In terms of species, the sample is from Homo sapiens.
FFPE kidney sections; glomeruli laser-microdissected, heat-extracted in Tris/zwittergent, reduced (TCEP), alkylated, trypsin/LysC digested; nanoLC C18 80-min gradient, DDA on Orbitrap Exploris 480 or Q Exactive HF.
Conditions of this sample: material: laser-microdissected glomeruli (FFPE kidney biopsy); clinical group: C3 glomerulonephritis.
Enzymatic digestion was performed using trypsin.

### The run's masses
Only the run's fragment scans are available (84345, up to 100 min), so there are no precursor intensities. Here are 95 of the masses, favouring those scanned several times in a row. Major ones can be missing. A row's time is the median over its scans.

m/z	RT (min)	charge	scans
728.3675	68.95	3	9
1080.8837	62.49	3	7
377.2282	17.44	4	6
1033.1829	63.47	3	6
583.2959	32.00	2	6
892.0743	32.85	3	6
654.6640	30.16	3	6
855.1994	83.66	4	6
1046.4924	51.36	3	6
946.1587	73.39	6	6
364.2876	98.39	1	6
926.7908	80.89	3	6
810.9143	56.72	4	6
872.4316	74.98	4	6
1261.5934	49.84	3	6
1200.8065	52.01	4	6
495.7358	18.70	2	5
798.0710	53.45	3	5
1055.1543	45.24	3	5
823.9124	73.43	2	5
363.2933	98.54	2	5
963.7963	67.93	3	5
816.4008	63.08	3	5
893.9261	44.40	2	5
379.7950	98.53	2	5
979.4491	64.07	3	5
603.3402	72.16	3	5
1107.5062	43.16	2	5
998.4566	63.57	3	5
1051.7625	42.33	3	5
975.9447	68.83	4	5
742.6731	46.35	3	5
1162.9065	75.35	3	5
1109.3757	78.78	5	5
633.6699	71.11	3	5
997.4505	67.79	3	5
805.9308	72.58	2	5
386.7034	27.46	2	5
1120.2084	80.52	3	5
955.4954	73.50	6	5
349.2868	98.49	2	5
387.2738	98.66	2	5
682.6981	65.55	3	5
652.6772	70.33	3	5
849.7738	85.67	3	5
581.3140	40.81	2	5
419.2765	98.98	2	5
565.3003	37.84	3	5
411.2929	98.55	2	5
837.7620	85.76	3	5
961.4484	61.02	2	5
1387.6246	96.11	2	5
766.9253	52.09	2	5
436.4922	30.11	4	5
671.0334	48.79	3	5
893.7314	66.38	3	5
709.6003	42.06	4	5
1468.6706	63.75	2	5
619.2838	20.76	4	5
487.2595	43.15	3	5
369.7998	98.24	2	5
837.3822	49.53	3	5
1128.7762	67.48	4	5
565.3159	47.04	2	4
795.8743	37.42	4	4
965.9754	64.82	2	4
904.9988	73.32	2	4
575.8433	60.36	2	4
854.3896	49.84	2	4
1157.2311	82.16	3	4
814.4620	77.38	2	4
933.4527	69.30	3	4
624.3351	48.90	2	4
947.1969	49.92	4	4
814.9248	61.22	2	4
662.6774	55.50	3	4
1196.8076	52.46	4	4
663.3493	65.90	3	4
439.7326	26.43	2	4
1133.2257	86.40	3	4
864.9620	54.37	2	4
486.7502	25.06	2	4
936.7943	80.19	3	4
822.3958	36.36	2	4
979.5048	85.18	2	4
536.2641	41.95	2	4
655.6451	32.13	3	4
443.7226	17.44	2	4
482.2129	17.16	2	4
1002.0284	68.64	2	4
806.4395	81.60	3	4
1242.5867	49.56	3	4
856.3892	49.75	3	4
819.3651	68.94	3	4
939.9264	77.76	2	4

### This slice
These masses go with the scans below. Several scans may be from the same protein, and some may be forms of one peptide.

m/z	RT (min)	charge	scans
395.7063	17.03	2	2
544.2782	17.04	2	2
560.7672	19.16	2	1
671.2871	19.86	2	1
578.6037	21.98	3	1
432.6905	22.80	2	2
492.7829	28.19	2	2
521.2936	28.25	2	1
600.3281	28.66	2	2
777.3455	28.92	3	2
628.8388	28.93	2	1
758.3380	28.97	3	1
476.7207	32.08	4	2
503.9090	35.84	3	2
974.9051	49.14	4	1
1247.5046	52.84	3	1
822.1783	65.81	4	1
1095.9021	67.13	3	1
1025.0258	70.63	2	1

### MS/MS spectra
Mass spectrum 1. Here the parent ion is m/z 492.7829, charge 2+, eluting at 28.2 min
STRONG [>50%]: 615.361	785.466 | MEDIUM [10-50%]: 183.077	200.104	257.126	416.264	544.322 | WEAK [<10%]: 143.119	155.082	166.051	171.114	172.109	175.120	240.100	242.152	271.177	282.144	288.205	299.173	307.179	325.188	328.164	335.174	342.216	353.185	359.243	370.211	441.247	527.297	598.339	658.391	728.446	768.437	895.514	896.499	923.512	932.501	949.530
Best hit: AQGIAQGAIR 0.99
Peak annotations:
- 143.119: internal GI-CO
- 171.114: internal GI
- 172.109: a2+
- 175.120: y1+
- 183.077: b2-NH3+
- 200.104: b2+
- 240.100: b3-NH3+
- 242.152: internal GIA
- 257.126: b3+
- 271.177: y2-NH3+
- 288.205: y2+
- 299.173: internal QGI
- 328.164: internal AQGA
- 342.216: y3-NH3+
- 353.185: b4-NH3+
- 359.243: y3+
- 370.211: b4+
- 416.264: y4+
- 441.247: b5+
- 527.297: y5-NH3+
- 544.322: y5+
- 598.339: y6-NH3+
- 615.361: y6+
- 728.446: y7+
- 768.437: y8-NH3+
- 785.466: y8+
- 896.499: y9-NH3+

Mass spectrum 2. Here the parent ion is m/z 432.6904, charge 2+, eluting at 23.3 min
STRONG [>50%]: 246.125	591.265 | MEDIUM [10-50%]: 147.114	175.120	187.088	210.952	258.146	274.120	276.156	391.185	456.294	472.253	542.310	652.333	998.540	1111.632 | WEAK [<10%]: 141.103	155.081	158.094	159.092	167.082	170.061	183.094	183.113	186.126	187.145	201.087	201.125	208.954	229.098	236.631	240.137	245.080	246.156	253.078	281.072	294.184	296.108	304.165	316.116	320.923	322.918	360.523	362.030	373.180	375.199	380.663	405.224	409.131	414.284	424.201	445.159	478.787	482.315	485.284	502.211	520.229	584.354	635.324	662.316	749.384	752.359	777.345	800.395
Best hit: SWAEDEK 0.99
Peak annotations:
- 147.114: y1+
- 159.092: W immonium
- 201.087: internal AE
- 245.080: internal ED
- 246.125: a2+
- 258.146: y2-H2O+
- 274.120: b2+
- 276.156: y2+
- 316.116: internal AED
- 380.663: y6-NH3++
- 391.185: y3+
- 445.159: internal AEDE
- 520.229: y4+
- 591.265: y5+
- 777.345: y6+

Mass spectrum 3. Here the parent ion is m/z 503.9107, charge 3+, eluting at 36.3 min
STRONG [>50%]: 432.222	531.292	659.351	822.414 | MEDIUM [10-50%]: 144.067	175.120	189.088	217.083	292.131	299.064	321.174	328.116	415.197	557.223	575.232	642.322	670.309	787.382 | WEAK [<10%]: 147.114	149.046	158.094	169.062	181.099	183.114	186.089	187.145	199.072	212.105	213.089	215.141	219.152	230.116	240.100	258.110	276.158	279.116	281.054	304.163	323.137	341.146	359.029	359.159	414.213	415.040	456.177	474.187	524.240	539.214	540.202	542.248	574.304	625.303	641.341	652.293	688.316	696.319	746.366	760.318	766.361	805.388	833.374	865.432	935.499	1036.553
Best hit: DTEQTLYQVQER 0.99
Peak annotations:
- 158.094: y1-NH3+
- 175.120: y1+
- 187.145: internal TL-CO
- 189.088: a2+
- 199.072: b2-H2O+
- 212.105: internal QT-H2O
- 215.141: internal TL
- 217.083: b2+
- 230.116: internal QT
- 240.100: internal EQ-H2O
- 258.110: internal EQ
- 292.131: internal YQ
- 304.163: y2+
- 321.174: y5-H2O++
- 328.116: b3-H2O+
- 341.146: internal TEQ-H2O
- 359.159: internal TEQ
- 414.213: y3-H2O+
- 415.197: y3-NH3+
- 432.222: y3+
- 456.177: b4-H2O+
- 474.187: b4+
- 531.292: y4+
- 557.223: b5-H2O+
- 575.232: b5+
- 641.341: y5-H2O+
- 642.322: y5-NH3+
- 659.351: y5+
- 670.309: b6-H2O+
- 688.316: b6+
- 805.388: y6-NH3+
- 822.414: y6+
- 833.374: b7-H2O+
- 935.499: y7+
- 1036.553: y8+

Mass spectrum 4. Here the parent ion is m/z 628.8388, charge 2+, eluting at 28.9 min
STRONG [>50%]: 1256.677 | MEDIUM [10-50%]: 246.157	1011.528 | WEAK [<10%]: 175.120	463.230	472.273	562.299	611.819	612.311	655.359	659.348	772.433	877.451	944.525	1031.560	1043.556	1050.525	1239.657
Best hit: [Carbamidomethyl]-RAEQLLQDAR 0.35; alternatively something else 0.65
Peak annotations:
- 175.120: y1+
- 246.157: y2+
- 655.359: b5+
- 1011.528: b8+
- 1043.556: y9+
- 1256.677: parent+

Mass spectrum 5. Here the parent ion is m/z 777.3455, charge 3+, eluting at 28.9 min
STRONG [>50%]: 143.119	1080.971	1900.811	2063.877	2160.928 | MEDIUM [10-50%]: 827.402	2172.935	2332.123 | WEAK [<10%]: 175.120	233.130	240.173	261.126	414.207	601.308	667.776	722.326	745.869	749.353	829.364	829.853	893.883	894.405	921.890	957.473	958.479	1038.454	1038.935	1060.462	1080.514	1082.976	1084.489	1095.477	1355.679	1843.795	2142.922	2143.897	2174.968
Best hit: unassigned

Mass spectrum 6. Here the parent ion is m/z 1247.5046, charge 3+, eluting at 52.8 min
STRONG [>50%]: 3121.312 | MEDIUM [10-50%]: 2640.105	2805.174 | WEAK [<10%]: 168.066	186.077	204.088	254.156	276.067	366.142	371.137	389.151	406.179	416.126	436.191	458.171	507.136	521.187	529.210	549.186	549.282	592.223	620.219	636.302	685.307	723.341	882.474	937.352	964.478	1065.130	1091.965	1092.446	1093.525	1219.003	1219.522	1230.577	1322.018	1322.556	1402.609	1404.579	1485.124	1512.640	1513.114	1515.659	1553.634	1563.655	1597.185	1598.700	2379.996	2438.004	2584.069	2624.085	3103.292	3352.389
Best hit: C[Carbamidomethyl]DLC[Carbamidomethyl]APGYYGFGPTGC[Carbamidomethyl]QAC[Carbamidomethyl]QC[Carbamidomethyl]SHEGALSSLC[Carbamidomethyl]EK 0.90
Peak annotations:
- 276.067: b2+
- 371.137: b3-H2O+
- 389.151: b3+
- 436.191: y3+
- 521.187: a4+
- 549.186: b4+
- 592.223: a5+
- 620.219: b5+
- 636.302: y5+
- 723.341: y6+
- 937.352: b8+
- 964.478: y9+
- 1093.525: y10+
- 1219.003: y22++
- 1230.577: y11+
- 1512.640: y27++
- 2379.996: y21+
- 2584.069: y23+
- 2624.085: y24-NH3+
- 3103.292: y28-H2O+
- 3121.312: y28+
- 3352.389: y30+

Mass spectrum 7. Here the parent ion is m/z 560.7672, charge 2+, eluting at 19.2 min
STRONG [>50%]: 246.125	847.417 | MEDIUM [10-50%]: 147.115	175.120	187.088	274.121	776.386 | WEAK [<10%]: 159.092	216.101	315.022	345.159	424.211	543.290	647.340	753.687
Against scan 2, this peptide measures about 256.15 Da heavier. Recurring here: that scan's b2+ and y1+. Shifted by that mass: that scan's y3+ to 647.340 (y5+ here), y4+ to 776.386 (y6+ here), y5+ to 847.417 (y7+ here).
Best hit: SWAEDEKQK 0.98
Peak annotations:
- 147.115: y1+
- 159.092: W immonium
- 246.125: a2+
- 274.121: b2+
- 345.159: b3+
- 424.211: y7++
- 647.340: y5+
- 776.386: y6+
- 847.417: y7+

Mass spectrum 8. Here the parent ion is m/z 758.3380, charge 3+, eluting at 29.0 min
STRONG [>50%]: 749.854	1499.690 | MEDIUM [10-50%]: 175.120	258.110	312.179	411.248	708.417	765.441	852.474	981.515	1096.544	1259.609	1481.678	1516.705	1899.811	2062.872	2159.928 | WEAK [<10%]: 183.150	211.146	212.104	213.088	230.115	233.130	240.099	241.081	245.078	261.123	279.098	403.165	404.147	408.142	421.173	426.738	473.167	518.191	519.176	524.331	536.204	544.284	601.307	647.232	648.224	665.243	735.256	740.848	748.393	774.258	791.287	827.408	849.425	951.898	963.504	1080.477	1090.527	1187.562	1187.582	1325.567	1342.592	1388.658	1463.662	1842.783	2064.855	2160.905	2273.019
Best hit: LPYGGQC[Carbamidomethyl]RPC[Carbamidomethyl]PC[Carbamidomethyl]PEGPGSQR 0.90
Peak annotations:
- 175.120: y1+
- 183.150: a2+
- 211.146: b2+
- 212.104: internal GPG
- 544.284: y5+
- 601.307: y6+
- 827.408: y8+
- 1080.477: y19++
- 1842.783: y16+
- 1899.811: y17+
- 2062.872: y18+
- 2159.928: y19+
- 2273.019: parent+
Another precursor seems to contribute: QEYDESGPSIVHR (2+, m/z 758.86): b2+ 258.110, y2+ 312.179, y3+ 411.248, b3+ 421.173, y4+ 524.331, b4+ 536.204, b5+ 665.243, y6+ 708.417, y7+ 765.441, y8+ 852.474, y9+ 981.515, y10+ 1096.544, y11+ 1259.609, b12+ 1342.592, y12+ 1388.658

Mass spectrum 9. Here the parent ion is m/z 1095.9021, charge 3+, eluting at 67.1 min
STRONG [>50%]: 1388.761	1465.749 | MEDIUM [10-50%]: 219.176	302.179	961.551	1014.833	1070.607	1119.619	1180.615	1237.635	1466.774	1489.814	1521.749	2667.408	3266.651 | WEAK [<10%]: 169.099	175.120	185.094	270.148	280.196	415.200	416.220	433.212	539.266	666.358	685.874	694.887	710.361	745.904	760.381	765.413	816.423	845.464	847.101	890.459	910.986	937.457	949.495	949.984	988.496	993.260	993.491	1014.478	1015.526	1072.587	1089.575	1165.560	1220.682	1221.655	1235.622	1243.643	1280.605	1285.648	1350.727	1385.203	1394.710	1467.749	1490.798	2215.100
Best hit: RPIHLSFDVDGLDPSFTPATGTPVVGGLTYR 0.90
Peak annotations:
- 169.099: internal PA
- 175.120: y1+
- 185.094: internal PS
- 270.148: internal TPA
- 433.212: internal PSFT
- 666.358: y6+
- 685.874: y14-H2O++
- 694.887: y14++
- 816.423: b15-H2O++
- 910.986: y18++
- 949.495: b17++
- 961.551: y9+
- 1119.619: y11+
- 1180.615: b10+
- 1220.682: y12+
- 1237.635: b11+
- 1350.727: b12+
- 1388.761: y14+
- 1465.749: b13+
- 1489.814: y15+

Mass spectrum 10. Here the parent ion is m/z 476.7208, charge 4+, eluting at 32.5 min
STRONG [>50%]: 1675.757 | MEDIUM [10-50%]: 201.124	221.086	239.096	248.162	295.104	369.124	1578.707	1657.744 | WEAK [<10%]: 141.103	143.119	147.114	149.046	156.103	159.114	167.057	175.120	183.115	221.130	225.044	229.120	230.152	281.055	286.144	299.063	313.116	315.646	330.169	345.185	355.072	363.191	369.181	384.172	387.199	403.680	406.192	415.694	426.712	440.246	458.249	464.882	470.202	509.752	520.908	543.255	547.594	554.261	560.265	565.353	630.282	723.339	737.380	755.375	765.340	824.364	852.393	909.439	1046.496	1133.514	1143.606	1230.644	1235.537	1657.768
Best hit: DLPWRPAEDGHSHAC[Carbamidomethyl]R 0.99
Peak annotations:
- 175.120: y1+
- 201.124: a2+
- 229.120: b2+
- 315.646: y5++
- 384.172: y6++
- 403.680: y7-H2O++
- 406.192: y3+
- 440.246: internal PWR
- 464.882: y12+++
- 470.202: y8++
- 543.255: y4+
- 560.265: b10-H2O++
- 630.282: y5+
- 737.380: internal PWRPAE
- 824.364: y7+
- 1578.707: y13+
- 1657.744: y14-H2O+
- 1675.757: y14+

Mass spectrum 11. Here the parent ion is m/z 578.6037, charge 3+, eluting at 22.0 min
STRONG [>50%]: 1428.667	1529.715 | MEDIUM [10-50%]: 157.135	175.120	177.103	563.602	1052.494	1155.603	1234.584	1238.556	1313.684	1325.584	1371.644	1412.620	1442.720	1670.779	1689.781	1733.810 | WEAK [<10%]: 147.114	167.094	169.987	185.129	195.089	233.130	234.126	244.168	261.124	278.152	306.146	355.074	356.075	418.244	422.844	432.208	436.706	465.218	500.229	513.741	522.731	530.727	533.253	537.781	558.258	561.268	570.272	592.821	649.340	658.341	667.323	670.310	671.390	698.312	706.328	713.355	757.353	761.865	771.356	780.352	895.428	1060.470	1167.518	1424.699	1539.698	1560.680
Best hit: [Carbamidomethyl]-FTGHC[Carbamidomethyl]SC[Carbamidomethyl]RPGVSGVR 0.70; alternatively something else 0.30
Peak annotations:
- 167.094: internal GH-CO
- 175.120: y1+
- 177.103: a1+
- 195.089: internal GH
- 278.152: a2+
- 306.146: b2+
- 418.244: y4+
- 500.229: b4+
- 537.781: y10++
- 671.390: y7+
- 706.328: y13-NH3++
- 780.352: b14++
- 1234.584: y11+
- 1371.644: y12+
- 1428.667: y13+
- 1529.715: y14+
- 1733.810: parent+

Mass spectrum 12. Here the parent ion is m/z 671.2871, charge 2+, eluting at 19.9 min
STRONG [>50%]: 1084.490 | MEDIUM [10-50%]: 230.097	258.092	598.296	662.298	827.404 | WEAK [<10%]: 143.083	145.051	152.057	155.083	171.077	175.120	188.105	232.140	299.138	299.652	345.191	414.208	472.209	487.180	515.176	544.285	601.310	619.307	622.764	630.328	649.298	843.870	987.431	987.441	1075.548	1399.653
Against scan 8, the neutral mass is about 931.43 Da lighter. Shared peaks include that scan's y1+, y5+, y6+ and y8+.
Best hit: PC[Carbamidomethyl]PC[Carbamidomethyl]PEGPGSQR 0.99
Peak annotations:
- 155.083: internal GP
- 175.120: y1+
- 230.097: a2+
- 258.092: b2+
- 299.138: internal GPGS
- 414.208: y8++
- 487.180: a4+
- 515.176: b4+
- 544.285: y5+
- 601.310: y6+
- 622.764: y11++
- 827.404: y8+
- 987.431: y9+
- 1084.490: y10+

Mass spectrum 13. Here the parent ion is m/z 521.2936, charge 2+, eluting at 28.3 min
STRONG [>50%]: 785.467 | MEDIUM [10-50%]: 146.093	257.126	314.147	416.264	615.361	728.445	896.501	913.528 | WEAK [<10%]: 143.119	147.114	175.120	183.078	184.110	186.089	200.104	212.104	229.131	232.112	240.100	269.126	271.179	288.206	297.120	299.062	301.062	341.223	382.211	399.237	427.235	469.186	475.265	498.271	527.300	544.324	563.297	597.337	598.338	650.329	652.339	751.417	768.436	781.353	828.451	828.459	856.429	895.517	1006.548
Compared with scan 1, the neutral mass is about 57.02 Da heavier. Shared peaks include scan 1's y1+, y2+, y4+, y5+, y6+, y7+ and y8+. Shifted by that mass: scan 1's b2+ to 257.126, b3+ to 314.147, b4+ to 427.235, b5+ to 498.271.
Best hit: [Carbamidomethyl]-AQGIAQGAIR 0.85; alternatively something else 0.15
Peak annotations:
- 175.120: y1+
- 186.089: internal QG
- 200.104: internal AQ
- 229.131: a2+
- 240.100: b2-NH3+
- 257.126: b2+
- 271.179: y2-NH3+
- 288.206: y2+
- 297.120: b3-NH3+
- 314.147: b3+
- 399.237: y4-NH3+
- 416.264: y4+
- 427.235: b4+
- 498.271: b5+
- 527.300: y5-NH3+
- 544.324: y5+
- 598.338: y6-NH3+
- 615.361: y6+
- 728.445: y7+
- 768.436: y8-NH3+
- 785.467: y8+
- 896.501: y9-NH3+
- 913.528: y9+

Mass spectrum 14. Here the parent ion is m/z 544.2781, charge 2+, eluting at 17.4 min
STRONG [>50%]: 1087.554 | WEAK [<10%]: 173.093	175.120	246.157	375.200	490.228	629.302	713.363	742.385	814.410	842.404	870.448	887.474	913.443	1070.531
Best hit: AEQLRDEAR 0.99
Peak annotations:
- 173.093: a2+
- 175.120: y1+
- 246.157: y2+
- 375.200: y3+
- 490.228: y4+
- 629.302: y5-NH3+
- 713.363: b6+
- 742.385: y6-NH3+
- 814.410: a7+
- 842.404: b7+
- 870.448: y7-NH3+
- 887.474: y7+
- 913.443: b8+
- 1087.554: parent+

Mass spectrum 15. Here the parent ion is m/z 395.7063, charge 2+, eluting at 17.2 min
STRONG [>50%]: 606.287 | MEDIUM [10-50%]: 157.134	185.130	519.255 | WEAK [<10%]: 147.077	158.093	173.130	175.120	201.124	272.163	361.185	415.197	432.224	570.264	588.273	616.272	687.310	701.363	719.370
Best hit: ALSSAGER 0.99
Peak annotations:
- 157.134: a2+
- 158.093: y1-NH3+
- 173.130: internal LS-CO
- 175.120: y1+
- 185.130: b2+
- 201.124: internal LS
- 272.163: b3+
- 361.185: y3+
- 415.197: y4-NH3+
- 432.224: y4+
- 519.255: y5+
- 588.273: y6-H2O+
- 606.287: y6+
- 701.363: y7-H2O+
- 719.370: y7+

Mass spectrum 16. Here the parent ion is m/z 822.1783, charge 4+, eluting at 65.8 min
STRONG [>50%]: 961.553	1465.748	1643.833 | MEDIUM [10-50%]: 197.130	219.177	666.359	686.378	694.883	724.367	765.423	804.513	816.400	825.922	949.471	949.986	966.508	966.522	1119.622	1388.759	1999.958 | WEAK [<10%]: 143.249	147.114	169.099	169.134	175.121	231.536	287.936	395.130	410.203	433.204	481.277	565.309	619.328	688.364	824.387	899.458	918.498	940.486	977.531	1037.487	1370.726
Same neutral mass as scan 9, at another charge. Shared peaks include scan 9's b13+, y1+, y6+, y9+, y11+, y14+ and y14++.
Best hit: RPIHLSFDVDGLDPSFTPATGTPVVGGLTYR 0.90
Peak annotations:
- 169.099: internal PA
- 169.134: internal PV-CO
- 175.121: y1+
- 197.130: internal PV
- 481.277: y9++
- 619.328: b11++
- 666.359: y6+
- 686.378: y14-NH3++
- 694.883: y14++
- 724.367: b13-H2O++
- 765.423: y7+
- 816.400: b15-H2O++
- 940.486: b17-H2O++
- 949.471: b17++
- 961.553: y9+
- 966.522: b8+
- 1119.622: y11+
- 1370.726: y14-H2O+
- 1388.759: y14+
- 1465.748: b13+

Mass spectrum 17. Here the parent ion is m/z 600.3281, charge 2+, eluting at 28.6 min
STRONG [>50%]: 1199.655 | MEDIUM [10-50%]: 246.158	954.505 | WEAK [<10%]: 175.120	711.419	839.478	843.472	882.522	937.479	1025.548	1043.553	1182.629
Best hit: RAEQLLQDAR 0.99
Peak annotations:
- 175.120: y1+
- 246.158: y2+
- 711.419: b6+
- 839.478: b7+
- 843.472: y7+
- 937.479: b8-NH3+
- 954.505: b8+
- 1025.548: b9+
- 1043.553: y9+
- 1199.655: parent+

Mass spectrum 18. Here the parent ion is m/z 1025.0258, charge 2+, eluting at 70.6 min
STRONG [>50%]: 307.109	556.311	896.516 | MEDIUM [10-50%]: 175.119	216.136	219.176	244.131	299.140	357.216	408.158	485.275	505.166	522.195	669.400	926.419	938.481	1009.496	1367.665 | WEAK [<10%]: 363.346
Best hit: [Carbamidomethyl]-SVLQAINLQVQIYNTC[Carbamidomethyl]Q 0.75; alternatively something else 0.25
Peak annotations:
- 216.136: a2+
- 244.131: b2+
- 307.109: y2+
- 357.216: b3+
- 408.158: y3+
- 485.275: b4+
- 505.166: y4-NH3+
- 522.195: y4+
- 556.311: b5+
- 669.400: b6+
- 896.516: b8+
- 926.419: y7+

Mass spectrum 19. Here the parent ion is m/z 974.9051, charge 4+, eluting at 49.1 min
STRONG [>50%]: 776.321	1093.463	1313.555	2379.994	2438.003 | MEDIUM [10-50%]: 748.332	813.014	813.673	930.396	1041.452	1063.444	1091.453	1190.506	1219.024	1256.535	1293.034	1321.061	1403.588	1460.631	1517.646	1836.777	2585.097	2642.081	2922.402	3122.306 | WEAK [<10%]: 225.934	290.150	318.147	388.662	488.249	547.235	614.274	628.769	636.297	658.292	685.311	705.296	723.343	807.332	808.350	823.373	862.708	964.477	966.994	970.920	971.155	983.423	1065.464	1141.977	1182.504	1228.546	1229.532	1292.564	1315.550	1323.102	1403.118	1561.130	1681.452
Against scan 6, this peptide measures about 156.10 Da heavier. Recurring here: that scan's y5+, y6+, y9+, y21+ and y22++. Moved by the same mass: scan 6's b4+ to 705.296 (b5+ here), b5+ to 776.321 (b6+ here), b8+ to 1093.463 (b9+ here).
Best hit: RC[Carbamidomethyl]DLC[Carbamidomethyl]APGYYGFGPTGC[Carbamidomethyl]QAC[Carbamidomethyl]QC[Carbamidomethyl]SHEGALSSLC[Carbamidomethyl]EK 0.90
Peak annotations:
- 318.147: internal PGY
- 388.662: b6++
- 547.235: b9++
- 628.769: b10++
- 636.297: y5+
- 705.296: b5+
- 723.343: y6+
- 748.332: a6+
- 776.321: b6+
- 813.014: y22+++
- 930.396: b8+
- 964.477: y9+
- 1065.464: a9+
- 1091.453: y19++
- 1093.463: b9+
- 1141.977: y20++
- 1190.506: y21++
- 1219.024: y22++
- 1256.535: b10+
- 1292.564: y23++
- 1313.555: b11+
- 1321.061: y24++
- 1460.631: b12+
- 1517.646: b13+
- 1836.777: y16+
- 2379.994: y21+

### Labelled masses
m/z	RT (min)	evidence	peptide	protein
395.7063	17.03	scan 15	ALSSAGER	LAMB2
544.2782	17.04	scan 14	AEQLRDEAR	LAMB2
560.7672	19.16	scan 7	SWAEDEKQK	LAMB2
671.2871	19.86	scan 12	PC[Carbamidomethyl]PC[Carbamidomethyl]PEGPGSQR	LAMB2
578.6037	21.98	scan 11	[Carbamidomethyl]-FTGHC[Carbamidomethyl]SC[Carbamidomethyl]RPGVSGVR (uncertain)	LAMB2, if the peptide is right
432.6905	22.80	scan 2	SWAEDEK	LAMB2
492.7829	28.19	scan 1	AQGIAQGAIR	LAMB2
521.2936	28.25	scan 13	[Carbamidomethyl]-AQGIAQGAIR	LAMB2
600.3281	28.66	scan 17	RAEQLLQDAR	LAMB2
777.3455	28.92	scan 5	unknown	-
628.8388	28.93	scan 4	[Carbamidomethyl]-RAEQLLQDAR (only a guess)	LAMB2, if the peptide is right
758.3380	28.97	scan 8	LPYGGQC[Carbamidomethyl]RPC[Carbamidomethyl]PC[Carbamidomethyl]PEGPGSQR	LAMB2
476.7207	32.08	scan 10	DLPWRPAEDGHSHAC[Carbamidomethyl]R	LAMB2
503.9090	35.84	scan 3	DTEQTLYQVQER	LAMB2
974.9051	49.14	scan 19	RC[Carbamidomethyl]DLC[Carbamidomethyl]APGYYGFGPTGC[Carbamidomethyl]QAC[Carbamidomethyl]QC[Carbamidomethyl]SHEGALSSLC[Carbamidomethyl]EK	LAMB2
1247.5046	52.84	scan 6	C[Carbamidomethyl]DLC[Carbamidomethyl]APGYYGFGPTGC[Carbamidomethyl]QAC[Carbamidomethyl]QC[Carbamidomethyl]SHEGALSSLC[Carbamidomethyl]EK	LAMB2
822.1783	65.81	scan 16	RPIHLSFDVDGLDPSFTPATGTPVVGGLTYR	ARG1
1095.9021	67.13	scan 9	RPIHLSFDVDGLDPSFTPATGTPVVGGLTYR	ARG1
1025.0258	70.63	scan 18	[Carbamidomethyl]-SVLQAINLQVQIYNTC[Carbamidomethyl]Q (uncertain)	LAMB2, if the peptide is right

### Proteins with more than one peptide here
- Scans 1, 2, 3, 6, 7, 8, 10, 12, 13, 14, 15, 17 and 19: 12 peptides of Laminin subunit beta-2 (LAMB2, P55268). These scans cover residues 330-345, 812-845, 918-937, 1582-1591, 1595-1603, 1617-1626, 1634-1645, 1652-1659 and 1731-1739 of its 1798 residues. Scans 4, 11 and 18 may belong here too.